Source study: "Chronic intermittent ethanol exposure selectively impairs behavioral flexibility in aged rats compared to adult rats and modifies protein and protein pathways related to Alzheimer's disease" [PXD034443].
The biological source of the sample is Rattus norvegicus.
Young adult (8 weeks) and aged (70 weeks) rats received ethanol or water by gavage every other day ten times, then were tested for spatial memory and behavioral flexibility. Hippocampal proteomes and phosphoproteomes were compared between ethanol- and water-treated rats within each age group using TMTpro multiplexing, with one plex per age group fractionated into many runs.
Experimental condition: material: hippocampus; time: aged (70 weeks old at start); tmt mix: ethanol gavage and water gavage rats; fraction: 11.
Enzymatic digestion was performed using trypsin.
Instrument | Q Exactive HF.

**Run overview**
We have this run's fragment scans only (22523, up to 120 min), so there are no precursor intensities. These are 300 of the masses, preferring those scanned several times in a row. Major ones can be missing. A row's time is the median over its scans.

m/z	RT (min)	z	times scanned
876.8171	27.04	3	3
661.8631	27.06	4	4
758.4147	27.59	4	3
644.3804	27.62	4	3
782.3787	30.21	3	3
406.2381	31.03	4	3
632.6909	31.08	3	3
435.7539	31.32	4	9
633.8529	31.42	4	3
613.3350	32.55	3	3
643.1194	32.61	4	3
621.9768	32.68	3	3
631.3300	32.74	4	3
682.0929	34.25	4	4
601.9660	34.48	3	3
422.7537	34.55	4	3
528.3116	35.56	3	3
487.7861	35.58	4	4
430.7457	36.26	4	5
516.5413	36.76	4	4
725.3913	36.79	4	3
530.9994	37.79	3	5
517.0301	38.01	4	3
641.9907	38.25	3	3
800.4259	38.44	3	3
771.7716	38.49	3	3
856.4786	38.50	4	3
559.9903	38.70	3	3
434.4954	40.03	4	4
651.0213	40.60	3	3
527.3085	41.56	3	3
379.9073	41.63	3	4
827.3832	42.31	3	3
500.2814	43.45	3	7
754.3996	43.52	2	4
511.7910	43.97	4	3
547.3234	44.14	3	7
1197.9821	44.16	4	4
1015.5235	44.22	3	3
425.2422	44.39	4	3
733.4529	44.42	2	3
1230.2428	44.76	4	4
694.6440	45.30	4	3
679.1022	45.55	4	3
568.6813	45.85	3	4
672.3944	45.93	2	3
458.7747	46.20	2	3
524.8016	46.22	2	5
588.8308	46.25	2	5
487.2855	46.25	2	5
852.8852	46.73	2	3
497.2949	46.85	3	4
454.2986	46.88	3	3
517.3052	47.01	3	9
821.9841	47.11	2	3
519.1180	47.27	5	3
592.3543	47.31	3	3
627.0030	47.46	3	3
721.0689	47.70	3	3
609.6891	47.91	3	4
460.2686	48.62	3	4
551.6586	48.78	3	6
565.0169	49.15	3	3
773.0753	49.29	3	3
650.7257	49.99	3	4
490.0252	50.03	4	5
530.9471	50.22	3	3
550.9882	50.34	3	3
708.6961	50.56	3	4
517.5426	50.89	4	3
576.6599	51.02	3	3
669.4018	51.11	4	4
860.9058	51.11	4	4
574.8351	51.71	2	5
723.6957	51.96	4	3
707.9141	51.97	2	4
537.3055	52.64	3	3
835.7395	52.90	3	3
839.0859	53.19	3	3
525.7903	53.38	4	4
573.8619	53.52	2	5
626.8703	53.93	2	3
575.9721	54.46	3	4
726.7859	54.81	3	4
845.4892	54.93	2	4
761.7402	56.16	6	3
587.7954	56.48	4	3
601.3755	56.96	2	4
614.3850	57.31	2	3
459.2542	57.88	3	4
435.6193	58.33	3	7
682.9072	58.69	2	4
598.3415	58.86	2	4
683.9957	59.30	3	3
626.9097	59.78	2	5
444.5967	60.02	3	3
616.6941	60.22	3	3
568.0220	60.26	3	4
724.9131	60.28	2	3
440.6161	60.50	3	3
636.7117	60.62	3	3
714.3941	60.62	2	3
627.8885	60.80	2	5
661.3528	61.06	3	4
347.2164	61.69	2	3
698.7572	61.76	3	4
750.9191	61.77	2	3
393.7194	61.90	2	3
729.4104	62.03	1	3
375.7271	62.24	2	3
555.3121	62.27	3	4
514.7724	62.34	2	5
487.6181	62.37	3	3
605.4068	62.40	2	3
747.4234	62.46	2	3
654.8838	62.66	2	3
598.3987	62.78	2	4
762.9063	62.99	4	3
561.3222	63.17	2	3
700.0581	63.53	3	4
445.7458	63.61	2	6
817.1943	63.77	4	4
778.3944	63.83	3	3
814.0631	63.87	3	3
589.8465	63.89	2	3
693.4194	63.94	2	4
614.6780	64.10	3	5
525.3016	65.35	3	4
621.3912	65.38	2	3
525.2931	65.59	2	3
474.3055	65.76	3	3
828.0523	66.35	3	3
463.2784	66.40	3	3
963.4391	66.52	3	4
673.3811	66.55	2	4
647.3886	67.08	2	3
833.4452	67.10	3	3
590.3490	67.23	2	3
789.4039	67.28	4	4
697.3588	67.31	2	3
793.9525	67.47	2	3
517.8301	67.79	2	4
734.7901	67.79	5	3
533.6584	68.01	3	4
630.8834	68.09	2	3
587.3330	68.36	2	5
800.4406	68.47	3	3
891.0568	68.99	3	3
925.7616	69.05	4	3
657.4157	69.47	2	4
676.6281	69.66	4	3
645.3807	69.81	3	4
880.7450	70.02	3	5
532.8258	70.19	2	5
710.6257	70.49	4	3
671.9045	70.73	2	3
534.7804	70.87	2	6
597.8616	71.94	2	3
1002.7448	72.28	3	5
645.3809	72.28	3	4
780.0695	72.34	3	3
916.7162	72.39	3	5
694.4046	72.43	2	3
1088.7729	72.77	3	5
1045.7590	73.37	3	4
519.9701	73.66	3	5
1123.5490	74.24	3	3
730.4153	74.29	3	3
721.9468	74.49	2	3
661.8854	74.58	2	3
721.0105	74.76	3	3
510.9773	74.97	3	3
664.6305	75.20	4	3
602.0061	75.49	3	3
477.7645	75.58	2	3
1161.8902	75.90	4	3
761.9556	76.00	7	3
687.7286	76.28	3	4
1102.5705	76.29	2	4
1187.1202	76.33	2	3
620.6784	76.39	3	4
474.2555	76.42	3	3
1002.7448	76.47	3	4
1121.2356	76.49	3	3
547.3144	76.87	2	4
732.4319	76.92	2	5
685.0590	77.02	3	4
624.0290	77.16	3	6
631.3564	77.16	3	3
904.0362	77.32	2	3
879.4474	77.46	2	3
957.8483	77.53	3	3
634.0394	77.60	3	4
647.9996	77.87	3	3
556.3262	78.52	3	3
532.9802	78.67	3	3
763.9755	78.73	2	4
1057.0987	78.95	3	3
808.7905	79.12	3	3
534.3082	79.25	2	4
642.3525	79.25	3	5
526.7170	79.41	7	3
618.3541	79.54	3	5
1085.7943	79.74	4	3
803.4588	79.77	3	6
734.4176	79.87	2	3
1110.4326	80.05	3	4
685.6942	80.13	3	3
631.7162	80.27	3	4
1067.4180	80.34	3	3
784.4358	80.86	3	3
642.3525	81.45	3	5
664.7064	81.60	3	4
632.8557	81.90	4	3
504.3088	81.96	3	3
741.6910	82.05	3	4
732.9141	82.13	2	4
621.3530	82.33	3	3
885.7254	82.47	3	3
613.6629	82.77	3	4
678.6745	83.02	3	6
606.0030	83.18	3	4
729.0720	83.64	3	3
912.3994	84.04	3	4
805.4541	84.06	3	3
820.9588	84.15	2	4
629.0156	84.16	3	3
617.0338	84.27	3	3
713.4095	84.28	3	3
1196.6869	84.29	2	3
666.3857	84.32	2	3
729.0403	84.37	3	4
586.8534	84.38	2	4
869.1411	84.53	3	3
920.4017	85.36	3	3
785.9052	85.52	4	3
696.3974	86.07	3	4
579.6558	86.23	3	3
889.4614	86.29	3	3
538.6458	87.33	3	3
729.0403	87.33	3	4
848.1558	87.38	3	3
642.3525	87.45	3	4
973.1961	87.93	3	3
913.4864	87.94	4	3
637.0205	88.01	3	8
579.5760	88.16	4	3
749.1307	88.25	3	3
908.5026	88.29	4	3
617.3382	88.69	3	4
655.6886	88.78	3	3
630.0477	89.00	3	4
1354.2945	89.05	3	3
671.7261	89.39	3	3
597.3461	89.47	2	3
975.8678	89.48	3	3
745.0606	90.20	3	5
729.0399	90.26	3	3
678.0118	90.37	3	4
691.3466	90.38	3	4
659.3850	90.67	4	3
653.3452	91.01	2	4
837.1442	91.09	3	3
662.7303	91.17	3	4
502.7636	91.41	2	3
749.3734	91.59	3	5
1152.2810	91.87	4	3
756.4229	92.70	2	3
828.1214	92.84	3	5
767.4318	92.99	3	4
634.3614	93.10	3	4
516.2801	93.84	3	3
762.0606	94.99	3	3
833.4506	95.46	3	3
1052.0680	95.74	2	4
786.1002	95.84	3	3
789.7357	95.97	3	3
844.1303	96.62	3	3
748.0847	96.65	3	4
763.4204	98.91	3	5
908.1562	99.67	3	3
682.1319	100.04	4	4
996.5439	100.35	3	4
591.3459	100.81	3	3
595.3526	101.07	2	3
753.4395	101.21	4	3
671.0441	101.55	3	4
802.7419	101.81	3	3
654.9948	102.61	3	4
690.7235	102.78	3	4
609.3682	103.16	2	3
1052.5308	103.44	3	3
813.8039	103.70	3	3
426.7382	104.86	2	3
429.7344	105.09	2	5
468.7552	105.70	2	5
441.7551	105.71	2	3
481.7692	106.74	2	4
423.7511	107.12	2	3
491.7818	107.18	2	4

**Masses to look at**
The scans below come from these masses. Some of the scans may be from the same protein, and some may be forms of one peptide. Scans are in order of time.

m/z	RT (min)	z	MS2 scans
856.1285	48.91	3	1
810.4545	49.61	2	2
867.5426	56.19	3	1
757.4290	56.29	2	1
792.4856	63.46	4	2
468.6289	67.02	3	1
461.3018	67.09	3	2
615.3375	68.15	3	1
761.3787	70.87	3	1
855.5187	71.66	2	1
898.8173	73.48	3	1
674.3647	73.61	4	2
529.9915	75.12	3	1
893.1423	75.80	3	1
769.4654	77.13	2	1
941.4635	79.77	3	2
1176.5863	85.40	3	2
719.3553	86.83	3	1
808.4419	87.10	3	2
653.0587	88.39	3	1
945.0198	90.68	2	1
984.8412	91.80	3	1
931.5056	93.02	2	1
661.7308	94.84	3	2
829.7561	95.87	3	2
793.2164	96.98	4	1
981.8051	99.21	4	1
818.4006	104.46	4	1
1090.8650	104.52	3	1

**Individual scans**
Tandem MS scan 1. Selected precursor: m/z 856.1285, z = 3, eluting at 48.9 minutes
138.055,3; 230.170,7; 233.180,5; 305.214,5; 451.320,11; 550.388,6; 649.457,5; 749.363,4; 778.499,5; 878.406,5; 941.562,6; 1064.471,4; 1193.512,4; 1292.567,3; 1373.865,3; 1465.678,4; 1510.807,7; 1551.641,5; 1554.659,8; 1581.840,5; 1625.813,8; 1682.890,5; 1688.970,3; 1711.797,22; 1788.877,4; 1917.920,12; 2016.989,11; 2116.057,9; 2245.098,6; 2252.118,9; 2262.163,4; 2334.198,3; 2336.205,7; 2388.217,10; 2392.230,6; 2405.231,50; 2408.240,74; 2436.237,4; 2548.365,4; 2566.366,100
Potential peptides:
1. (+304.21)-GEEEEGEEK(+304.21)YEVVK(+304.21)	very strong, 99%
Source protein: Zinc finger protein 771 (Zfp771, F1M1R7)
Explained peaks: y1 451.320 | y2 550.388 | y3 649.457 | y4 778.499 | y5 941.562 | y6 1373.865 | y9 1688.970 | b4 749.363 | b5 878.406 | b7 1064.471 | b8 1193.512 | b9 1625.813 | b10 1788.877 | b11 1917.920 | b12 2016.989 | b13 2116.057 | parent 2566.366 | cleaved tag 305.214

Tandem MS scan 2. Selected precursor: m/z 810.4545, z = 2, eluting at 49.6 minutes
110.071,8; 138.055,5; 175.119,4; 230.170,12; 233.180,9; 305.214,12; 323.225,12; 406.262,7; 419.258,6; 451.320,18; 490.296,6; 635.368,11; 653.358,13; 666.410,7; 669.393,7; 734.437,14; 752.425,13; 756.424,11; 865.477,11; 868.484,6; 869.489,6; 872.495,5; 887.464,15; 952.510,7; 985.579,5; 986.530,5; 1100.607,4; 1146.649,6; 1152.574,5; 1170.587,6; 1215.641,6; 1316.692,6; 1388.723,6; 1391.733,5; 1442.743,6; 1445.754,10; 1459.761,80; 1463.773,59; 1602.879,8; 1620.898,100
Potential peptides:
1. (+304.21)-NAYVW(+15.99)SQK(+304.21)	weak, 40%
2. anything else	weak, 60%
Source protein: Actin-related protein 2/3 complex subunit 1A (Arpc1a, Q99PD4), if the peptide is right
Explained peaks: y1 451.320 | y3 666.410 | y4 868.484 | b1 419.258 | b2 490.296 | b3 653.358 | b4 752.425 | b7-NH3 1152.574 | cleaved tag 305.214 | y4 iso1 869.489

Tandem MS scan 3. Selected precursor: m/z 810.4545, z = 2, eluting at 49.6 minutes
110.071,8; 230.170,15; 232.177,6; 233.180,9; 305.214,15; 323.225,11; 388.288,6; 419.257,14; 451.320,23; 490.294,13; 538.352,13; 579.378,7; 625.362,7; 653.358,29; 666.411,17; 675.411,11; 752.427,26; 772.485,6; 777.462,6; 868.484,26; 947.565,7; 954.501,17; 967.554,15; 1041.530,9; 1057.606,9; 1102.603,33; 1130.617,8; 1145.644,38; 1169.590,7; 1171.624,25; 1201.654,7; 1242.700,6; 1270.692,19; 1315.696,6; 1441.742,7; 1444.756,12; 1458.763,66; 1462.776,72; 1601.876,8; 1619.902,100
Potential peptides:
1. (+304.21)-NAYVW(+15.99)SQK(+304.21)	strong, 90%
Source protein: Actin-related protein 2/3 complex subunit 1A (Arpc1a, Q99PD4)
Explained peaks: y1 451.320 | y2 579.378 | y3 666.411 | y4 868.484 | y5 967.554 | y6 1130.617 | y7 1201.654 | b1 419.257 | b2 490.294 | b3 653.358 | b4 752.427 | b5 954.501 | b6 1041.530 | b7 1169.590 | a3 625.362 | parent 1619.902 | cleaved tag 305.214

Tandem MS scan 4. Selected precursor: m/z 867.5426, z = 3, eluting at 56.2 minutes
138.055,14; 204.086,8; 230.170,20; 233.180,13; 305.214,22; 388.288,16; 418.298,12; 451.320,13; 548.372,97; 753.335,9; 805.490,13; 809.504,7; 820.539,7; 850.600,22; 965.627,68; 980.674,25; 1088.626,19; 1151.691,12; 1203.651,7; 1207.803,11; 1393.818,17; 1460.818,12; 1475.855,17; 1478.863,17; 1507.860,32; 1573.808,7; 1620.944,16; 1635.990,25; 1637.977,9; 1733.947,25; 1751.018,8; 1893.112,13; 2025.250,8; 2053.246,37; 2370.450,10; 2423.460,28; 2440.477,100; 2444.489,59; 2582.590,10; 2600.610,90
Potential peptides:
1. (+304.21)-LK(+304.21)N(+0.98)GELENIK(+304.21)PK(+304.21)	very strong, 99%
Source protein: Platelet-activating factor acetylhydrolase IB subunit alpha2 (Pafah1b2, O35264)
Explained peaks: y1 451.320 | y2 548.372 | y3 980.674 | y5 1207.803 | y9 1635.990 | y10 1751.018 | b1 418.298 | b2 850.600 | b3 965.627 | b5 1151.691 | b7 1393.818 | b8 1507.860 | b9 1620.944 | b10 2053.246 | a10 2025.250 | parent 2600.610 | cleaved tag 305.214

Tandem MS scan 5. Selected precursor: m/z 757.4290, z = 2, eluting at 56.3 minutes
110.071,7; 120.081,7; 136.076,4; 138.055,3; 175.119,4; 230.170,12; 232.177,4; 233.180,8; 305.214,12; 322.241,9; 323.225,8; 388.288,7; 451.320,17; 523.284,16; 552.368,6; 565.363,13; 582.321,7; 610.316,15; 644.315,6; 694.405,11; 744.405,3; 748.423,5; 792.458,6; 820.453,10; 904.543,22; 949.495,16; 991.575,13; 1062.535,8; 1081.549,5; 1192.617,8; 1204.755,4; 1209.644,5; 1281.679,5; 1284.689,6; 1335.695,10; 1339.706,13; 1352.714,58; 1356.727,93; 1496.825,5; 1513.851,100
Potential peptides:
1. (+304.21)-W(+31.99)SPLENK(+304.21)	strong, 90%
Source protein: Actin-related protein 2/3 complex subunit 1A (Arpc1a, Q99PD4)
Explained peaks: y1 451.320 | y2 565.363 | y3 694.405 | y5 904.543 | y6 991.575 | b1 523.284 | b2 610.316 | b4 820.453 | b5 949.495 | a2 582.321 | a4 792.458 | parent-H2O(2+) 748.423 | parent 1513.851 | cleaved tag 305.214

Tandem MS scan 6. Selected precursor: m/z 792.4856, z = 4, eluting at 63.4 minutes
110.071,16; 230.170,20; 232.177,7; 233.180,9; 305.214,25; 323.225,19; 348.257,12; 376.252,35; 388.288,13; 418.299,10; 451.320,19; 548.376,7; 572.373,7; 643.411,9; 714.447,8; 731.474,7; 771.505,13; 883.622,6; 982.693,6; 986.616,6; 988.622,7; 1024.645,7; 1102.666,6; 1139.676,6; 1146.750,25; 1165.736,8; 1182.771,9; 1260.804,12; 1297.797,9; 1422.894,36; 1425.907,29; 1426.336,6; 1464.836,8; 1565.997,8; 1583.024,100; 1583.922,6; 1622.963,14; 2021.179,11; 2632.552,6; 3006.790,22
Potential peptides:
1. (+304.21)-APVAAK(+304.21)PLTSPLDDAEVK(+304.21)K(+304.21)	very strong, 99%
Source protein: Vesicle-associated membrane protein-associated protein B (Vapb, Q9Z269)
Explained peaks: y1 451.320 | y2 883.622 | y3 982.693 | y5 1182.771 | y6 1297.797 | y9 1622.963 | y13 2021.179 | b1 376.252 | b3 572.373 | b4 643.411 | b5 714.447 | b6 1146.750 | y5-NH3 1165.736 | a1 348.257 | int(PVAAK(+304.21)) 771.505 | cleaved tag 305.214

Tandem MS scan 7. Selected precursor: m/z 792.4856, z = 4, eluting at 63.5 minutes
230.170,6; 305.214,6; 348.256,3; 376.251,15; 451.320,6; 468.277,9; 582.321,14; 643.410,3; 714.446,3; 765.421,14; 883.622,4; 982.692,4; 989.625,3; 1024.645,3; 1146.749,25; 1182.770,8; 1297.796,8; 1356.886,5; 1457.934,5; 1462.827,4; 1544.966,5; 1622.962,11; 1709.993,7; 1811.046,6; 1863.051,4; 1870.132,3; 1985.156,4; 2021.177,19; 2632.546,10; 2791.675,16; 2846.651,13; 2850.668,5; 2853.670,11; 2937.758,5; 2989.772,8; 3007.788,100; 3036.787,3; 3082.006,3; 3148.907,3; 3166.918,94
The same precursor as scan 6 and at about the same time. Shared peaks include that scan's b6, y1, y2, y3, y5, y6, y9 and y13.
Potential peptides:
1. (+304.21)-APVAAK(+304.21)PLTSPLDDAEVK(+304.21)K(+304.21)	very strong, 99%
Source protein: Vesicle-associated membrane protein-associated protein B (Vapb, Q9Z269)
Explained peaks: y1 451.320 | y2 883.622 | y3 982.692 | y5 1182.770 | y6 1297.796 | y9 1622.962 | y10 1709.993 | y11 1811.046 | y13 2021.177 | y18 2791.675 | b1 376.251 | b4 643.410 | b5 714.446 | b6 1146.749 | b8 1356.886 | b9 1457.934 | b10 1544.966 | b13 1870.132 | b14 1985.156 | a1 348.256 | parent 3166.918 | cleaved tag 305.214

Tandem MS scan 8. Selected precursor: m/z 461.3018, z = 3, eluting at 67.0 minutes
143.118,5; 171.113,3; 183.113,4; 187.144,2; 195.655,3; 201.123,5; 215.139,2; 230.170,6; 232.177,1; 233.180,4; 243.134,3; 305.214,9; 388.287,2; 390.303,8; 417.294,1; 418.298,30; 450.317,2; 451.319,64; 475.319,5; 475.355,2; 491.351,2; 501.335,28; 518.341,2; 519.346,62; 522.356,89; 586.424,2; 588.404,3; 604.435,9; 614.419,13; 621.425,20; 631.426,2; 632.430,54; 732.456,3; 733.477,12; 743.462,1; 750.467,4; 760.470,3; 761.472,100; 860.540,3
Potential peptides:
1. (+304.21)-ITLEVAK(+304.21)	very strong, 99%
Source protein: V-type proton ATPase catalytic subunit A (Atp6v1a, A0A1W2Q641)
Explained peaks: y1 451.319 | y2 522.356 | y3 621.425 | y4 750.467 | b1 418.298 | b2 519.346 | b3 632.430 | b4 761.472 | b5 860.540 | y4-H2O 732.456 | b2-H2O 501.335 | b3-H2O 614.419 | b4-H2O 743.462 | a1 390.303 | a2 491.351 | a3 604.435 | a4 733.477 | int(VA-CO) 143.118 | int(VA) 171.113 | int(TL-CO) 187.144 | int(TL) 215.139 | int(LE) 243.134 | cleaved tag 305.214

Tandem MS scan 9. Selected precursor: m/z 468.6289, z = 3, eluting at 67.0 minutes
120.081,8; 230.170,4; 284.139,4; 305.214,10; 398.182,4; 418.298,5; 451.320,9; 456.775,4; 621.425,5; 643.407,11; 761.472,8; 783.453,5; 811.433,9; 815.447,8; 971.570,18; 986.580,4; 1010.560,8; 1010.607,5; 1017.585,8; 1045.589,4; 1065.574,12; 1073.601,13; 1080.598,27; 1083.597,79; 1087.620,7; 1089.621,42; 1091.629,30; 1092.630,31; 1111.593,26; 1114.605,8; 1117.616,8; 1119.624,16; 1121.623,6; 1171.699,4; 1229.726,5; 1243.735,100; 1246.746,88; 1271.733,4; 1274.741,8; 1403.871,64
Potential peptides: unknown

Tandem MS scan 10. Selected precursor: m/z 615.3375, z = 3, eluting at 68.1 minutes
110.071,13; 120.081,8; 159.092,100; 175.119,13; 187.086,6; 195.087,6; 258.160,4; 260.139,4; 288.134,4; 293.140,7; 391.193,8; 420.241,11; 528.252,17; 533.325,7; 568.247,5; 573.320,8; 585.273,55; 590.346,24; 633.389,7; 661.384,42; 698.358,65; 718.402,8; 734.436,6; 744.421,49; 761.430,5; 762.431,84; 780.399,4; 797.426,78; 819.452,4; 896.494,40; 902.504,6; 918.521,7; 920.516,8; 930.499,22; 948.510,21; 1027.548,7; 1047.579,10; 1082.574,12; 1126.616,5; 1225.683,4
Potential peptides:
1. (+304.21)-DLGATWVVLGHSER	very strong, 99%
Source protein: Triosephosphate isomerase (Tpi1, P48500)
Explained peaks: y1 175.119 | y3 391.193 | y4 528.252 | y5 585.273 | y5(2+) 293.140 | y6 698.358 | y7 797.426 | y8 896.494 | y9 1082.574 | b1 420.241 | b2 533.325 | b3 590.346 | b4 661.384 | b5 762.431 | b6 948.510 | b7 1047.579 | y5-NH3 568.247 | y7-NH3 780.399 | b5-H2O 744.421 | b6-H2O 930.499 | b11-H2O(2+) 718.402 | a4 633.389 | a5 734.436 | a6 920.516 | int(GH) 195.087 | int(TW-CO) 260.139 | int(TW) 288.134 | imm. H 110.071 | imm. W 159.092

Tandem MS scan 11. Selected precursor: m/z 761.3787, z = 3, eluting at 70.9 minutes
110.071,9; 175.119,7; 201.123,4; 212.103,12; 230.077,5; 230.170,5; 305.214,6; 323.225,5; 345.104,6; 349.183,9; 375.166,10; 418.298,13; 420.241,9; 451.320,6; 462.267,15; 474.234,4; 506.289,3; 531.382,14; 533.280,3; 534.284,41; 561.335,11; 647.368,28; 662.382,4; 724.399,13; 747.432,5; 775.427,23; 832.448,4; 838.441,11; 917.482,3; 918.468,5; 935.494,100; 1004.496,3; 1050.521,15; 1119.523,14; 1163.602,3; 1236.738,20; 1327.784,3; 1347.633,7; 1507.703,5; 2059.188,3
Potential peptides:
1. (+304.21)-DNLQGGDDLDPNYVLSSR	very strong, 99%
Source protein: Creatine kinase B-type (Ckb, P07335)
Explained peaks: y1 175.119 | y3 349.183 | y4 462.267 | y5 561.335 | y6 724.399 | y7 838.441 | y8 935.494 | y9 1050.521 | y10 1163.602 | y14 1507.703 | b1 420.241 | b2 534.284 | b3 647.368 | b4 775.427 | b5 832.448 | b7 1004.496 | b8 1119.523 | b10 1347.633 | y8-H2O 917.482 | y8-NH3 918.468 | a2 506.289 | a4 747.432 | int(LS) 201.123 | int(PN) 212.103 | int(GGD) 230.077 | int(GGDD) 345.104 | int(PNY) 375.166 | int(PNYV) 474.234 | cleaved tag 305.214

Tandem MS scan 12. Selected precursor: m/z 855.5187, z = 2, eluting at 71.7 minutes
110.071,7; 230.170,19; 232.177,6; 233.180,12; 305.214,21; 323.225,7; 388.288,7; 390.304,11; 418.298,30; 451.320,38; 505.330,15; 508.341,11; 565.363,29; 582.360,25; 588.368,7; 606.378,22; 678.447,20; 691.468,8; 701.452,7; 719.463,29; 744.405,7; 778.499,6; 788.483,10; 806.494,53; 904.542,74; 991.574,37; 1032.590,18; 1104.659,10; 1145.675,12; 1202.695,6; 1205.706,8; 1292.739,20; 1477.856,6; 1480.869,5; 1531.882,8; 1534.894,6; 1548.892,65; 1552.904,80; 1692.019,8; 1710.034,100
Potential peptides:
1. (+304.21)-LSTLSPELGGK(+304.21)	very strong, 99%
Source protein: Myelin-associated glycoprotein (Mag, P07722)
Explained peaks: y1 451.320 | y2 508.341 | y3 565.363 | y4 678.447 | y6 904.542 | y7 991.574 | y8 1104.659 | y9 1205.706 | y10 1292.739 | b1 418.298 | b2 505.330 | b3 606.378 | b4 719.463 | b5 806.494 | b7 1032.590 | b8 1145.675 | b9 1202.695 | b3-H2O 588.368 | b4-H2O 701.452 | b5-H2O 788.483 | a1 390.304 | a4 691.468 | a5 778.499 | parent 1710.034 | cleaved tag 305.214

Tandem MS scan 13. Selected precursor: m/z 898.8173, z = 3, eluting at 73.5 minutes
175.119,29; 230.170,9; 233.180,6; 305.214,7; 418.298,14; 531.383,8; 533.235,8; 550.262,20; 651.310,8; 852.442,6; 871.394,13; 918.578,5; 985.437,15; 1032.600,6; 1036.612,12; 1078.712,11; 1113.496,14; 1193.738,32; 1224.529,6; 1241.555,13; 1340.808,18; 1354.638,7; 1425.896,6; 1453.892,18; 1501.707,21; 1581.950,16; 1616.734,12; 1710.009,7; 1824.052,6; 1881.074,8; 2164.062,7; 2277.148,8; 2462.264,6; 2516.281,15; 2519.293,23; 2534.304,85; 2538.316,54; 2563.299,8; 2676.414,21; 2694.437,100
Potential peptides:
1. (+304.21)-LIK(+304.21)DDFLQQNGYTPYDR	very strong, 99%
Source protein: V-type proton ATPase catalytic subunit A (Atp6v1a, A0A1W2Q641)
Explained peaks: y1 175.119 | y4 550.262 | y5 651.310 | y7 871.394 | y8 985.437 | y9 1113.496 | y10 1241.555 | y11 1354.638 | y12 1501.707 | y13 1616.734 | y15 2164.062 | y16 2277.148 | b1 418.298 | b2 531.383 | b4 1078.712 | b5 1193.738 | b6 1340.808 | b7 1453.892 | b8 1581.950 | b9 1710.009 | b10 1824.052 | b11 1881.074 | y4-NH3 533.235 | y10-NH3 1224.529 | a7 1425.896 | parent 2694.437 | cleaved tag 305.214

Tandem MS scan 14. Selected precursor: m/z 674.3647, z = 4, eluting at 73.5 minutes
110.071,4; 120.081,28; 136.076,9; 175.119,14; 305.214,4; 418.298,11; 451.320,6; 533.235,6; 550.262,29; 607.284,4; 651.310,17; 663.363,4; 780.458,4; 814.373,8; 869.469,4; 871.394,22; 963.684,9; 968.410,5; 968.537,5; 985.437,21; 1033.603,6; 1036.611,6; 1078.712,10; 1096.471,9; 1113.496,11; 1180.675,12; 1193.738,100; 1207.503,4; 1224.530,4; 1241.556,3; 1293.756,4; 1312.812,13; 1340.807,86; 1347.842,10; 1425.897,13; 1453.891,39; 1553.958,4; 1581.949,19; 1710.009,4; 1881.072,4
Same neutral mass as scan 13, in a different charge state and at about the same time. Recurring here: scan 13's b11, y1, y4, y5, y7, y8, y9 and y10.
Potential peptides:
1. (+304.21)-LIK(+304.21)DDFLQQNGYTPYDR	very strong, 99%
Source protein: V-type proton ATPase catalytic subunit A (Atp6v1a, A0A1W2Q641)
Explained peaks: y1 175.119 | y4 550.262 | y5 651.310 | y6 814.373 | y7 871.394 | y8 985.437 | y9 1113.496 | y10 1241.556 | b1 418.298 | b3 963.684 | b4 1078.712 | b5 1193.738 | b6 1340.807 | b7 1453.891 | b8 1581.949 | b9 1710.009 | b11 1881.072 | y4-NH3 533.235 | y8-NH3 968.410 | y9-NH3 1096.471 | y10-NH3 1224.530 | a6 1312.812 | a7 1425.897 | a8 1553.958 | int(K(+304.21)DD) 663.363 | imm. F 120.081 | imm. Y 136.076 | cleaved tag 305.214

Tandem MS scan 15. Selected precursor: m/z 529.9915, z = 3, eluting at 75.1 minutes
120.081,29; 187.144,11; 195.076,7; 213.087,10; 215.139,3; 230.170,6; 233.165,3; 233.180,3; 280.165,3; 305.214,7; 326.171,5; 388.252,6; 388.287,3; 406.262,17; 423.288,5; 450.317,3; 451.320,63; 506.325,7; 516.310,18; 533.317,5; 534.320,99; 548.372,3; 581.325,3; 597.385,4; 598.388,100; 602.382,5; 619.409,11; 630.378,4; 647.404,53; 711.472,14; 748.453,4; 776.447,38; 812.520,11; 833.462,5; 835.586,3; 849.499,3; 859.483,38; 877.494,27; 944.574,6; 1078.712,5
Potential peptides:
1. (+304.21)-TQIETLFK(+304.21)	very strong, 99%
Source protein: Creatine kinase B-type (Ckb, P07335)
Explained peaks: y1 451.320 | y2 598.388 | y3 711.472 | y4 812.520 | b1 406.262 | b2 534.320 | b3 647.404 | b4 776.447 | b5 877.494 | b2-H2O 516.310 | b3-NH3 630.378 | b5-H2O 859.483 | a2 506.325 | a3 619.409 | a4 748.453 | a5 849.499 | int(TL-CO) 187.144 | int(TL) 215.139 | imm. F 120.081 | cleaved tag 305.214

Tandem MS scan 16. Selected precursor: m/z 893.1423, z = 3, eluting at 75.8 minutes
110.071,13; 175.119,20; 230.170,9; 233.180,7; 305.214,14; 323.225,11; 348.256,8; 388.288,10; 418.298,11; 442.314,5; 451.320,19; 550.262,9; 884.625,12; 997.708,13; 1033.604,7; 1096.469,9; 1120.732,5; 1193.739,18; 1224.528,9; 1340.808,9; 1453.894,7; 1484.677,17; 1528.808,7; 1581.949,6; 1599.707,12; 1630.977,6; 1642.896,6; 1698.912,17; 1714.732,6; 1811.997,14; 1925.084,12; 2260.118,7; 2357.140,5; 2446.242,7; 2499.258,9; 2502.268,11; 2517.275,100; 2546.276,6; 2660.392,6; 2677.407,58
Potential peptides:
1. (+304.21)-LIK(+304.21)DDFLQQN(-17.03)GYTPYDR	weak, 40%
2. (+304.21)-LIK(+304.21)DDFLQQ(-17.03)NGYTPYDR	very weak, 30%
3. anything else	very weak, 30%
Too few site-determining ions to place the modification firmly.
Source protein: V-type proton ATPase catalytic subunit A (Atp6v1a, A0A1W2Q641), if the peptide is right
Explained peaks under the best match: y1 175.119 | y4 550.262 | y9 1096.469 | y10 1224.528 | y12 1484.677 | y13 1599.707 | y14 1714.732 | y16 2260.118 | b1 418.298 | b5 1193.739 | b6 1340.808 | b7 1453.894 | b8 1581.949 | parent 2677.407 | cleaved tag 305.214

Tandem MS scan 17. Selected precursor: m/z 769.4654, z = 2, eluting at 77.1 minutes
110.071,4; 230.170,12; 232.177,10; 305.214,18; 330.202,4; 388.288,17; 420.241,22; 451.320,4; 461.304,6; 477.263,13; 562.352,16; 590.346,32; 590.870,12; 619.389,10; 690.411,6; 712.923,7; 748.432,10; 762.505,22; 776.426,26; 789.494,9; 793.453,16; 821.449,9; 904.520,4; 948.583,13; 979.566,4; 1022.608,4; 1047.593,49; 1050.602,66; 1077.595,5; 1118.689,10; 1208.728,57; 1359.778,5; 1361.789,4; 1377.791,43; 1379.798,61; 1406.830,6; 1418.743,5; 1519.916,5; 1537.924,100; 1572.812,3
Potential peptides:
1. (+304.21)-DGIWK(+304.21)PTL	very strong, 99%
Source protein: Actin-related protein 2/3 complex subunit 1A (Arpc1a, Q99PD4)
Explained peaks: y3 330.202 | y4 762.505 | y5 948.583 | y7 1118.689 | b1 420.241 | b2 477.263 | b3 590.346 | b4 776.426 | b5 1208.728 | b7 1406.830 | a3 562.352 | a4 748.432 | parent 1537.924 | int(GIWK(+304.21)) 789.494 | cleaved tag 305.214

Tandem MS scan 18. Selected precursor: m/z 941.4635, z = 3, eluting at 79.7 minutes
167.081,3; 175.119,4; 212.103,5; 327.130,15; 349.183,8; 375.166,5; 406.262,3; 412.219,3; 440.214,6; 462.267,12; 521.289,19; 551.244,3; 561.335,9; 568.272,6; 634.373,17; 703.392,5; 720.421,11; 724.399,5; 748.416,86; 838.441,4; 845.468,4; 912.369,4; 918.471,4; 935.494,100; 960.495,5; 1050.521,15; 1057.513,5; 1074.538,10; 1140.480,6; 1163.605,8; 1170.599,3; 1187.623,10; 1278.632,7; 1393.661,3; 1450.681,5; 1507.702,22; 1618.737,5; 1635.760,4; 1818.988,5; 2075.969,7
Relative to scan 11, this peptide measures about 540.25 Da heavier. The peaks in common include that scan's y4, y5, y6, y7, y8, y9, y10 and y14. Shifted by that mass: scan 11's b1 to 960.495 (b6 here), b2 to 1074.538 (b7 here), b3 to 1187.623 (b8 here).
Potential peptides:
1. (+304.21)-TDLNPDNLQGGDDLDPNYVLSSR	very strong, 99%
Source protein: Creatine kinase B-type (Ckb, P07335)
Explained peaks: y1 175.119 | y3 349.183 | y4 462.267 | y5 561.335 | y6 724.399 | y7 838.441 | y8 935.494 | y9 1050.521 | y10 1163.605 | y11 1278.632 | y12 1393.661 | y13 1450.681 | y14 1507.702 | y15 1635.760 | b1 406.262 | b2 521.289 | b3 634.373 | b4 748.416 | b5 845.468 | b6 960.495 | b7 1074.538 | b8 1187.623 | y8-NH3 918.471 | y15-NH3 1618.737 | b7-NH3 1057.513 | b8-NH3 1170.599 | a4 720.421 | int(NP) 212.103 | int(NPD) 327.130 | int(PNY) 375.166 | int(DLNP) 440.214 | int(PDNLQ) 568.272

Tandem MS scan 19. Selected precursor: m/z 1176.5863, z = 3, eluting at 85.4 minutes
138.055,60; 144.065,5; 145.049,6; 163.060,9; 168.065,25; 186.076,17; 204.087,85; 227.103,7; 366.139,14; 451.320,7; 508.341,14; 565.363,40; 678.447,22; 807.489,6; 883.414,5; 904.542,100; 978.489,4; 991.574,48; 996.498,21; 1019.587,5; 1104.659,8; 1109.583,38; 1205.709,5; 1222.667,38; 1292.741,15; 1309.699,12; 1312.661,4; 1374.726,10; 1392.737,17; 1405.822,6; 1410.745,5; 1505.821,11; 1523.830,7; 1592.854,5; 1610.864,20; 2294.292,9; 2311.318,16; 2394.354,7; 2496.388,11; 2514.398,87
Potential peptides:
1. (+304.21)-N(+1216.42)C(+57.02)TLLLSTLSPELGGK(+304.21)	strong, 90%
Source protein: Myelin-associated glycoprotein (Mag, P07722)
Explained peaks: y1 451.320 | y2 508.341 | y3 565.363 | y4 678.447 | y5 807.489 | y6 904.542 | y7 991.574 | y8 1104.659 | y9 1205.709 | y10 1292.741 | y11 1405.822 | b6 1019.587 | HexNAc fragment oxonium 138.055 | HexNAc fragment oxonium 144.065 | HexNAc-2H2O oxonium 168.065 | HexNAc-H2O oxonium 186.076 | HexNAc oxonium 204.087 | HexHexNAc oxonium 366.139 | Y0 2311.318 | Y1 2514.398 | int(PE) 227.103

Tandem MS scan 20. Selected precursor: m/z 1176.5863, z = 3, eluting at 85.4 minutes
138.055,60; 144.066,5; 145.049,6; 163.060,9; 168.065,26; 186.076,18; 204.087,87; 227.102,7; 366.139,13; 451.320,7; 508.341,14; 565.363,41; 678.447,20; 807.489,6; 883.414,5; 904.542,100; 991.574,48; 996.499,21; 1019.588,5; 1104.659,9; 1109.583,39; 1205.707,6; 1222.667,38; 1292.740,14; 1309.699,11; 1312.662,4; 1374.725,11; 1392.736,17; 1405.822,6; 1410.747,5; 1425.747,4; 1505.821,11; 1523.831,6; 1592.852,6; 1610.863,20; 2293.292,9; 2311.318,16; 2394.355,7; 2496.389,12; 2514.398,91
Potential peptides:
1. (+304.21)-N(+1216.42)C(+57.02)TLLLSTLSPELGGK(+304.21)	strong, 90%
Source protein: Myelin-associated glycoprotein (Mag, P07722)
Explained peaks: y1 451.320 | y2 508.341 | y3 565.363 | y4 678.447 | y5 807.489 | y6 904.542 | y7 991.574 | y8 1104.659 | y9 1205.707 | y10 1292.740 | y11 1405.822 | b6 1019.588 | HexNAc fragment oxonium 138.055 | HexNAc fragment oxonium 144.066 | HexNAc-2H2O oxonium 168.065 | HexNAc-H2O oxonium 186.076 | HexNAc oxonium 204.087 | HexHexNAc oxonium 366.139 | Y0 2311.318 | Y1 2514.398 | int(PE) 227.102

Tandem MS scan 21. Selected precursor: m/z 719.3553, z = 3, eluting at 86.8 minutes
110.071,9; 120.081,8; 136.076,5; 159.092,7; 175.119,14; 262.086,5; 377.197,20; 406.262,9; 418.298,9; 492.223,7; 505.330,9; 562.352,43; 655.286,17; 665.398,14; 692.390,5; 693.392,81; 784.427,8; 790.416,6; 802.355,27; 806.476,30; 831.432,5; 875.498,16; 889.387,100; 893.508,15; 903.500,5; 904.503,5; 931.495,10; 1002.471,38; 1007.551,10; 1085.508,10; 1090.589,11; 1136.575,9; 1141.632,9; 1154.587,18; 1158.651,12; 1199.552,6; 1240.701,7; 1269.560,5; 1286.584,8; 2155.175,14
Potential peptides:
1. (+304.21)-TVGMLSNM(+15.99)ISFYDMAR	very strong, 99%
Source protein: V-type proton ATPase catalytic subunit A (Atp6v1a, A0A1W2Q641)
Explained peaks: y1 175.119 | y3 377.197 | y4 492.223 | y5 655.286 | y6 802.355 | y7 889.387 | y8 1002.471 | b1 406.262 | b2 505.330 | b3 562.352 | b4 693.392 | b5 806.476 | b6 893.508 | b7 1007.551 | b8 1154.587 | y9-CH4SO 1085.508 | y10-CH4SO 1199.552 | y11-CH4SO 1286.584 | b6-H2O 875.498 | b8-CH4SO 1090.589 | b8-H2O 1136.575 | a4 665.398 | int(NM(+15.99)) 262.086 | imm. F 120.081 | imm. Y 136.076

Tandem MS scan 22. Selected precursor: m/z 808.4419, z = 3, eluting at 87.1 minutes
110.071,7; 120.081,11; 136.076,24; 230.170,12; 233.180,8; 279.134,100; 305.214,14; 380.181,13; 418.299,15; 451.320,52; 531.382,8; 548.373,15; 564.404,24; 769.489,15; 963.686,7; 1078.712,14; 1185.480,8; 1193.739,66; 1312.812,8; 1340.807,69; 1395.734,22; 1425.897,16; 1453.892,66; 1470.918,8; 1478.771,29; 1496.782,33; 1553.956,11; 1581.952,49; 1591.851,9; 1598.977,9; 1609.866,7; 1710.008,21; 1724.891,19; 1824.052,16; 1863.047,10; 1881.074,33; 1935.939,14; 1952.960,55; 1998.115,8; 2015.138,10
Relative to scan 14, the neutral mass is about 271.13 Da lighter. The peaks in common include that scan's b3, b4, b5, b6, b7, b8, b9 and b11. Shifted by that mass: scan 14's y4 to 279.134 (y2 here), y5 to 380.181 (y3 here).
Potential peptides:
1. (+304.21)-LIK(+304.21)DDFLQQNGYTPY	very strong, 99%
Source protein: V-type proton ATPase catalytic subunit A (Atp6v1a, A0A1W2Q641)
Explained peaks: y2 279.134 | y3 380.181 | b1 418.299 | b2 531.382 | b3 963.686 | b4 1078.712 | b5 1193.739 | b6 1340.807 | b7 1453.892 | b8 1581.952 | b9 1710.008 | b10 1824.052 | b11 1881.074 | b11-H2O 1863.047 | a6 1312.812 | a7 1425.897 | a8 1553.956 | imm. F 120.081 | imm. Y 136.076 | cleaved tag 305.214

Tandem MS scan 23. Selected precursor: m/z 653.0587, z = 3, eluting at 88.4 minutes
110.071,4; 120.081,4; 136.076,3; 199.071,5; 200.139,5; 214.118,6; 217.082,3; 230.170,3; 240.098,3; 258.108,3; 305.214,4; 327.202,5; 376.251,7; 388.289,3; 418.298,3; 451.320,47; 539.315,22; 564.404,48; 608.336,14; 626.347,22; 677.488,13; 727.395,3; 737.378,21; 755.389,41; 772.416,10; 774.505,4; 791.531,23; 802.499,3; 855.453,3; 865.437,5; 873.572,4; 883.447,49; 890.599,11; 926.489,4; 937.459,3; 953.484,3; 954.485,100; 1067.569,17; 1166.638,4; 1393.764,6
Potential peptides:
1. (+304.21)-AYSEQAIVNLLK(+304.21)	very strong, 99%
Source protein: Stalled ribosome sensor GCN1 (Gcn1, F1LRI5)
Explained peaks: y1 451.320 | y2 564.404 | y3 677.488 | y4 791.531 | y5 890.599 | b1 376.251 | b2 539.315 | b3 626.347 | b4 755.389 | b5 883.447 | b6 954.485 | b7 1067.569 | b8 1166.638 | b10 1393.764 | y4-NH3 774.505 | y5-NH3 873.572 | b3-H2O 608.336 | b4-H2O 737.378 | b5-H2O 865.437 | b6-NH3 937.459 | a4 727.395 | a5 855.453 | a6 926.489 | int(SE-H2O) 199.071 | int(VN) 214.118 | int(SE) 217.082 | int(EQ-H2O) 240.098 | int(EQ) 258.108 | int(IVN) 327.202 | imm. Y 136.076 | cleaved tag 305.214

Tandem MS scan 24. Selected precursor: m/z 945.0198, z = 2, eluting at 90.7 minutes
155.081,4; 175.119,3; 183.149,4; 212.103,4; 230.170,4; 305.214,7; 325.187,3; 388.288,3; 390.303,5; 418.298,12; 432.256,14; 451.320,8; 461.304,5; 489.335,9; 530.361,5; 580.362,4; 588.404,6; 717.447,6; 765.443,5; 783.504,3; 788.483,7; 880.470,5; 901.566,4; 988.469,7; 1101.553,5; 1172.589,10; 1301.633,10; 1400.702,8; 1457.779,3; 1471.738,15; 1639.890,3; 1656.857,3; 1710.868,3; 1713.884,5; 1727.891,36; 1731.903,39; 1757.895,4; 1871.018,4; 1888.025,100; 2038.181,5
Potential peptides:
1. (+304.21)-LAVEALS(-18.01)SLDGDLSGR	very weak, 25%
2. (+304.21)-LAVEALSS(-18.01)LDGDLSGR	very weak, 20%
3. (+304.21)-LAVEALSSLD(-18.01)GDLSGR	very weak, 20%
4. (+304.21)-LAVEALSSLDGD(-18.01)LSGR	very weak, 20%
Too few site-determining ions to place the modification firmly.
Source protein: Creatine kinase B-type (Ckb, P07335)
Explained peaks under the best match: y1 175.119 | y4 432.256 | y10 988.469 | y11 1101.553 | y12 1172.589 | y13 1301.633 | y14 1400.702 | y15 1471.738 | b1 418.298 | b2 489.335 | b3 588.404 | b4 717.447 | b5 788.483 | b6 901.566 | b12 1457.779 | b14-H2O 1639.890 | a1 390.303 | cleaved tag 305.214

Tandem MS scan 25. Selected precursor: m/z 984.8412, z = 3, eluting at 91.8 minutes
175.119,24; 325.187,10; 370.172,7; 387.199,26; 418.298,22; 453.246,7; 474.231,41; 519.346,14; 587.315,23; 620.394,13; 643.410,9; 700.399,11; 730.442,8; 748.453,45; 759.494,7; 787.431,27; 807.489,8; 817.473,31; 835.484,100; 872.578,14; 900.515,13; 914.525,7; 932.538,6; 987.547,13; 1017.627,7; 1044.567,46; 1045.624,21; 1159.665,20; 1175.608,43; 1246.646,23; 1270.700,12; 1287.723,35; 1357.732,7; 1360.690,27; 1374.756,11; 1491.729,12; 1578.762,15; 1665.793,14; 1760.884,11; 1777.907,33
Potential peptides:
1. (+304.21)-ITTQSPLNQSSMNAMGSLSILSPDR	very strong, 99%
Source protein: Stalled ribosome sensor GCN1 (Gcn1, F1LRI5)
Explained peaks: y1 175.119 | y3 387.199 | y4 474.231 | y5 587.315 | y6 700.399 | y7 787.431 | y8 900.515 | y9 987.547 | y10 1044.567 | y11 1175.608 | y12 1246.646 | y13 1360.690 | y14 1491.729 | y15 1578.762 | y16 1665.793 | b1 418.298 | b2 519.346 | b3 620.394 | b4 748.453 | b5 835.484 | b6 932.538 | b7 1045.624 | b8 1159.665 | b9 1287.723 | b10 1374.756 | b14 1777.907 | y3-NH3 370.172 | b4-H2O 730.442 | b5-H2O 817.473 | b6-H2O 914.525 | b9-NH3 1270.700 | b10-NH3 1357.732 | b14-NH3 1760.884 | a5 807.489 | a7 1017.627 | int(PLN) 325.187 | int(PLNQ) 453.246

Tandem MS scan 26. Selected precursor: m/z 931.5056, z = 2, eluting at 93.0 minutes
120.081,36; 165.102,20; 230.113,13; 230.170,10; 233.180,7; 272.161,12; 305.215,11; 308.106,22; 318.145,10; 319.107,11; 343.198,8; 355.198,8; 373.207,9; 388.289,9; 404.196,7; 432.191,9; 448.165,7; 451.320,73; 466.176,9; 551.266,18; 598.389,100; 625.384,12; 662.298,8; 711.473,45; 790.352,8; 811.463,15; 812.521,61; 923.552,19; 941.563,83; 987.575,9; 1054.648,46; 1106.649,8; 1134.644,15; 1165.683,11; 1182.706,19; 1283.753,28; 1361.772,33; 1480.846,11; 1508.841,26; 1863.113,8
Compared with scan 15, the neutral mass is about 274.04 Da heavier. Shared peaks include that scan's y1, y2, y3 and y4.
Potential peptides:
1. FC(+57.02)TGLTQIETLFK(+304.21)	very strong, 99%
Source protein: Creatine kinase B-type (Ckb, P07335)
Explained peaks: y1 451.320 | y2 598.389 | y3 711.473 | y4 812.521 | y5 941.563 | y6 1054.648 | y7 1182.706 | y8 1283.753 | b2 308.106 | b4 466.176 | y5-H2O 923.552 | y7-NH3 1165.683 | b4-H2O 448.165 | b6-H2O 662.298 | b7-H2O 790.352 | int(TQ) 230.113 | int(TGL) 272.161 | int(C(+57.02)TG) 319.107 | int(LTQ) 343.198 | int(TGLT) 373.207 | int(C(+57.02)TGL) 432.191 | imm. F 120.081 | cleaved tag 305.215

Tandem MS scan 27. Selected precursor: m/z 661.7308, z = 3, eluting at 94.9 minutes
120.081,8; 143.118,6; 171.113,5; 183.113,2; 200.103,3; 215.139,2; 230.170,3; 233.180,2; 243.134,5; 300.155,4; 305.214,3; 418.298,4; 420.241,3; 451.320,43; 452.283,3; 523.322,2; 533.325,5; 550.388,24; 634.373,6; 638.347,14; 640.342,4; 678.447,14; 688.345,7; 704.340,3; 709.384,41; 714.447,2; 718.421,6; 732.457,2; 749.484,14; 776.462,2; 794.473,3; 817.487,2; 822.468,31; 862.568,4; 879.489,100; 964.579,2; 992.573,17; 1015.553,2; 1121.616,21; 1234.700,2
Potential peptides:
1. (+304.21)-FADALGLELAQVK(+304.21)	very strong, 99%
Source protein: Protein phosphatase 1 regulatory subunit (Ppp1r3d, D3ZZ26)
Explained peaks: y1 451.320 | y2 550.388 | y3 678.447 | y4 749.484 | y5 862.568 | b1 452.283 | b2 523.322 | b3 638.347 | b4 709.384 | b5 822.468 | b6 879.489 | b7 992.573 | b8 1121.616 | b9 1234.700 | y4-NH3 732.457 | a5 794.473 | a7 964.579 | int(LG-CO) 143.118 | int(LG) 171.113 | int(AQ) 200.103 | int(LE-CO) 215.139 | int(LE) 243.134 | int(DAL) 300.155 | imm. F 120.081 | cleaved tag 305.214

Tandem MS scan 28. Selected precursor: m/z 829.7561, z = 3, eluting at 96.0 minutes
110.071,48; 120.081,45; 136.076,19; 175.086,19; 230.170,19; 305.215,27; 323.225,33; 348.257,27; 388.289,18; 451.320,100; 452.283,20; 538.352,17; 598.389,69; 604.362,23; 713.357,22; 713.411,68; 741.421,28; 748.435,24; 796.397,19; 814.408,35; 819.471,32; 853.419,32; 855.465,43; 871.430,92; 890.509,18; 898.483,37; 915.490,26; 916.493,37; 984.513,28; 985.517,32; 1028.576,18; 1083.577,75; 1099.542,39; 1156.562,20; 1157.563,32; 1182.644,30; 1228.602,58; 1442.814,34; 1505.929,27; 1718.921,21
Potential peptides:
1. (+304.21)-FC(+57.02)TTGIDGAMTIW(+15.99)DFK(+304.21)	moderate, 65%
2. (+304.21)-FC(+57.02)TTGIDGAM(+15.99)TIWDFK(+304.21)	very weak, 30%
Too few site-determining ions to place the modification firmly.
Source protein: Actin-related protein 2/3 complex subunit 1A (Arpc1a, Q99PD4)
Explained peaks under the best match: y1 451.320 | y2 598.389 | y3 713.411 | y4 915.490 | y5 1028.576 | b1 452.283 | b3 713.357 | b4 814.408 | b5 871.430 | b6 984.513 | b7 1099.542 | b8 1156.562 | b4-H2O 796.397 | b5-H2O 853.419 | imm. F 120.081 | cleaved tag 305.215 | b6 iso1 985.517

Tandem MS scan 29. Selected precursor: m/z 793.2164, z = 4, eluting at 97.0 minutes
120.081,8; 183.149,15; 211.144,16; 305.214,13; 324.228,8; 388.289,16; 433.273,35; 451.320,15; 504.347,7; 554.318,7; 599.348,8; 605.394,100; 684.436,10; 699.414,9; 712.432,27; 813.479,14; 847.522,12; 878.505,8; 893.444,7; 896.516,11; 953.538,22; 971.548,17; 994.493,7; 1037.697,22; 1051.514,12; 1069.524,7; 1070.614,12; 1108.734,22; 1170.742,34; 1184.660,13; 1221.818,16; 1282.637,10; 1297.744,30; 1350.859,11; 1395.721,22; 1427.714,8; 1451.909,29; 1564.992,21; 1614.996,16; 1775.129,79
Potential peptides:
1. (+304.21)-QPS(+79.97)ITTGVNIPIITELAK(+304.21)PGK(+304.21)	strong, 95%
Source protein: Calcium-activated potassium channel subunit alpha-1 (Kcnma1, Q62976)
Explained peaks: y1 451.320 | y3 605.394 | y4 1037.697 | y5 1108.734 | y6 1221.818 | y7 1350.859 | y8 1451.909 | y9 1564.992 | y11 1775.129 | b1 433.273 | b7 1069.524 | b9 1282.637 | b10 1395.721 | b3-H3PO4 599.348 | b4-H3PO4 712.432 | b5-H3PO4 813.479 | b5-H2O 893.444 | b6-H2O 994.493 | b7-H3PO4 971.548 | b7-H2O 1051.514 | b8-H3PO4 1070.614 | b9-H3PO4 1184.660 | b10-H3PO4 1297.744 | int(IP-CO) 183.149 | int(IP) 211.144 | int(IPI) 324.228 | int(AK(+304.21)) 504.347 | int(PIITE) 554.318 | cleaved tag 305.214

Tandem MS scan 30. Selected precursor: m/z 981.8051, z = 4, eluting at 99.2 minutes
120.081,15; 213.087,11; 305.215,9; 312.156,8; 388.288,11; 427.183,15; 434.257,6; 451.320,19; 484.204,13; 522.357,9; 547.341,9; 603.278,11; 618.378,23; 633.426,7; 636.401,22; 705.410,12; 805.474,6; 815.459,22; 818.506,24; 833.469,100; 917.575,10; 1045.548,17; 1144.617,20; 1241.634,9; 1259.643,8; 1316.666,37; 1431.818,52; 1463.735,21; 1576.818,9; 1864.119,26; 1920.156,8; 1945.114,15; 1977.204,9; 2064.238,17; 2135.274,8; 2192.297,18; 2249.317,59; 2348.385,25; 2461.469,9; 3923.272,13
Potential peptides:
1. (+304.21)-ELASQPDVDGFLVGGASLK(+304.21)PEFVD(-18.01)IINAK(+304.21)	weak, 45%
2. (+304.21)-ELASQPDVDGFLVGGASLK(+304.21)PE(-18.01)FVDIINAK(+304.21)	weak, 40%
3. anything else	very weak, 15%
Too few site-determining ions to place the modification firmly.
Source protein: Triosephosphate isomerase (Tpi1, P48500)
Explained peaks under the best match: y1 451.320 | y2 522.357 | y3 636.401 | y10 1431.818 | y11 1864.119 | y12 1977.204 | y13 2064.238 | y14 2135.274 | y15 2192.297 | y16 2249.317 | y17 2348.385 | y18 2461.469 | b1 434.257 | b2 547.341 | b3 618.378 | b4 705.410 | b5 833.469 | b7 1045.548 | b8 1144.617 | b9 1259.643 | b10 1316.666 | b11 1463.735 | b12 1576.818 | b5-H2O 815.459 | b9-H2O 1241.634 | a5 805.474 | int(PD) 213.087 | int(PDV) 312.156 | int(PDVD) 427.183 | int(PDVDG) 484.204 | int(SLK(+304.21)) 633.426 | imm. F 120.081 | cleaved tag 305.215

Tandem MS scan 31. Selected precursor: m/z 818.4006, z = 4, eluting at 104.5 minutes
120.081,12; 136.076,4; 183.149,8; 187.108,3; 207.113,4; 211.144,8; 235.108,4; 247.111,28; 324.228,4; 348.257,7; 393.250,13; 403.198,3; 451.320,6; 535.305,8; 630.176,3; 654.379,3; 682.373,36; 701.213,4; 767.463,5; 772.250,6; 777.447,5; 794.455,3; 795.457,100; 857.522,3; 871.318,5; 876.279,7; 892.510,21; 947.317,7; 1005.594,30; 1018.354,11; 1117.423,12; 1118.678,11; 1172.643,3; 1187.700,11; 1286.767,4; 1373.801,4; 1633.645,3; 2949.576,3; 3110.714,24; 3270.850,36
Potential peptides:
1. (+304.21)-TEFLPLLSVSFVSENSVVAAGHDC(+57.02)C(+57.02)PM	strong, 90%
Source protein: Actin-related protein 2/3 complex subunit 1A (Arpc1a, Q99PD4)
Explained peaks: y2 247.111 | y7 876.279 | y8 947.317 | y9 1018.354 | y10 1117.423 | y15 1633.645 | b2 535.305 | b3 682.373 | b4 795.457 | b5 892.510 | b6 1005.594 | b7 1118.678 | b4-H2O 777.447 | b8-H2O 1187.700 | b9-H2O 1286.767 | b10-H2O 1373.801 | a3 654.379 | a4 767.463 | int(LP-CO) 183.149 | int(SV) 187.108 | int(SF-CO) 207.113 | int(LP) 211.144 | int(SF) 235.108 | int(LPL) 324.228 | imm. F 120.081

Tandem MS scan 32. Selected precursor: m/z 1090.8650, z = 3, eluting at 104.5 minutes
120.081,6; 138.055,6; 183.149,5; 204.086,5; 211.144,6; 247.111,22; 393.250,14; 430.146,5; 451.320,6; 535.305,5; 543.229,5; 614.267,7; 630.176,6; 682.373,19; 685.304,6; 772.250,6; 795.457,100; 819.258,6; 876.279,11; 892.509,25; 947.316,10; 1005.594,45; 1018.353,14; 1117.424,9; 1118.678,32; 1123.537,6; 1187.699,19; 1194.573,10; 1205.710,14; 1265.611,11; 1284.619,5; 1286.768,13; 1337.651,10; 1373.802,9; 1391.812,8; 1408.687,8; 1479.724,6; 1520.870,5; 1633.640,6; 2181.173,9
The same neutral mass as scan 31, in a different charge state and at about the same time. Recurring here: that scan's b6, b7, y2, y7, y8, y9, y10 and y15.
Potential peptides:
1. (+304.21)-TEFLPLLSVSFVSENSVVAAGHDC(+57.02)C(+57.02)PM	very strong, 99%
Source protein: Actin-related protein 2/3 complex subunit 1A (Arpc1a, Q99PD4)
Explained peaks: y2 247.111 | y6 819.258 | y7 876.279 | y8 947.316 | y9 1018.353 | y10 1117.424 | y15 1633.640 | b2 535.305 | b3 682.373 | b4 795.457 | b5 892.509 | b6 1005.594 | b7 1118.678 | b8 1205.710 | b10 1391.812 | b8-H2O 1187.699 | b9-H2O 1286.768 | b10-H2O 1373.802 | b11-H2O 1520.870 | int(LP-CO) 183.149 | int(LP) 211.144 | imm. F 120.081

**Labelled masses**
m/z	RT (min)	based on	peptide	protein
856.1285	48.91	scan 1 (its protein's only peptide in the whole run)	(+304.21)-GEEEEGEEK(+304.21)YEVVK(+304.21)	Zfp771 (rests on one peptide)
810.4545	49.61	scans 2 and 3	(+304.21)-NAYVW(+15.99)SQK(+304.21)	Arpc1a
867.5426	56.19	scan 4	(+304.21)-LK(+304.21)N(+0.98)GELENIK(+304.21)PK(+304.21)	Pafah1b2
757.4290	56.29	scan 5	(+304.21)-W(+31.99)SPLENK(+304.21)	Arpc1a
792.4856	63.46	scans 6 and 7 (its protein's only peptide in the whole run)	(+304.21)-APVAAK(+304.21)PLTSPLDDAEVK(+304.21)K(+304.21)	Vapb (rests on one peptide)
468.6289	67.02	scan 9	unassigned	-
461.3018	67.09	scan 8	(+304.21)-ITLEVAK(+304.21)	Atp6v1a
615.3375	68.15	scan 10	(+304.21)-DLGATWVVLGHSER	Tpi1
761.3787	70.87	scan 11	(+304.21)-DNLQGGDDLDPNYVLSSR	Ckb
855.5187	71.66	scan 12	(+304.21)-LSTLSPELGGK(+304.21)	Mag
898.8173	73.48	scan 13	(+304.21)-LIK(+304.21)DDFLQQNGYTPYDR	Atp6v1a
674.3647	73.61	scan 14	(+304.21)-LIK(+304.21)DDFLQQNGYTPYDR	Atp6v1a
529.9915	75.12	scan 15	(+304.21)-TQIETLFK(+304.21)	Ckb
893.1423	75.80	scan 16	(+304.21)-LIK(+304.21)DDFLQQN(-17.03)GYTPYDR (only a guess)	Atp6v1a, if the peptide is right
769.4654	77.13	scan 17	(+304.21)-DGIWK(+304.21)PTL	Arpc1a
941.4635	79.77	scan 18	(+304.21)-TDLNPDNLQGGDDLDPNYVLSSR	Ckb
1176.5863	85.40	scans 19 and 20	(+304.21)-N(+1216.42)C(+57.02)TLLLSTLSPELGGK(+304.21)	Mag
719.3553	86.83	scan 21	(+304.21)-TVGMLSNM(+15.99)ISFYDMAR	Atp6v1a
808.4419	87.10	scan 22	(+304.21)-LIK(+304.21)DDFLQQNGYTPY	Atp6v1a
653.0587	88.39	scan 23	(+304.21)-AYSEQAIVNLLK(+304.21)	Gcn1
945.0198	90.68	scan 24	(+304.21)-LAVEALS(-18.01)SLDGDLSGR (site uncertain)	Ckb
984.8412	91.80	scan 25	(+304.21)-ITTQSPLNQSSMNAMGSLSILSPDR	Gcn1
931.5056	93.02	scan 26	FC(+57.02)TGLTQIETLFK(+304.21)	Ckb
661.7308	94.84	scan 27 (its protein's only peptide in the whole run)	(+304.21)-FADALGLELAQVK(+304.21)	Ppp1r3d (rests on one peptide)
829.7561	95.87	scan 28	(+304.21)-FC(+57.02)TTGIDGAMTIW(+15.99)DFK(+304.21) (site uncertain)	Arpc1a
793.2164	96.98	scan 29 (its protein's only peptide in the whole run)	(+304.21)-QPS(+79.97)ITTGVNIPIITELAK(+304.21)PGK(+304.21)	Kcnma1 (rests on one peptide)
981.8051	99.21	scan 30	(+304.21)-ELASQPDVDGFLVGGASLK(+304.21)PEFVD(-18.01)IINAK(+304.21) (site uncertain)	Tpi1
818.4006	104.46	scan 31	(+304.21)-TEFLPLLSVSFVSENSVVAAGHDC(+57.02)C(+57.02)PM	Arpc1a
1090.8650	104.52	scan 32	(+304.21)-TEFLPLLSVSFVSENSVVAAGHDC(+57.02)C(+57.02)PM	Arpc1a

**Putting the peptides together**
- Scans 3, 5, 17, 28, 31 and 32: 5 peptides of Actin-related protein 2/3 complex subunit 1A (Arpc1a, Q99PD4). These scans cover residues 75-90, 104-110, 244-270 and 343-358 of its 370 residues. Scan 2 may belong here too.
- Scans 8, 13, 14, 21 and 22: 4 peptides of V-type proton ATPase catalytic subunit A (Atp6v1a, A0A1W2Q641). These scans cover residues 553-576 and 583-598 of its 663 residues. Scan 16 may belong here too.
- Scans 10 and 30: 2 peptides of Triosephosphate isomerase (Tpi1, P48500). These scans cover residues 86-99 and 220-248 of its 249 residues.
- Scans 11, 15, 18, 24 and 26: 5 peptides of Creatine kinase B-type (Ckb, P07335). These scans cover residues 108-130, 157-172 and 253-265 of its 381 residues.
- Scans 12, 19 and 20: 2 peptides of Myelin-associated glycoprotein (Mag, P07722). These scans cover residues 99-114 of its 626 residues.
- Scans 23 and 25: 2 peptides of Stalled ribosome sensor GCN1 (Gcn1, F1LRI5). These scans cover residues 713-737 and 2610-2621 of its 2671 residues.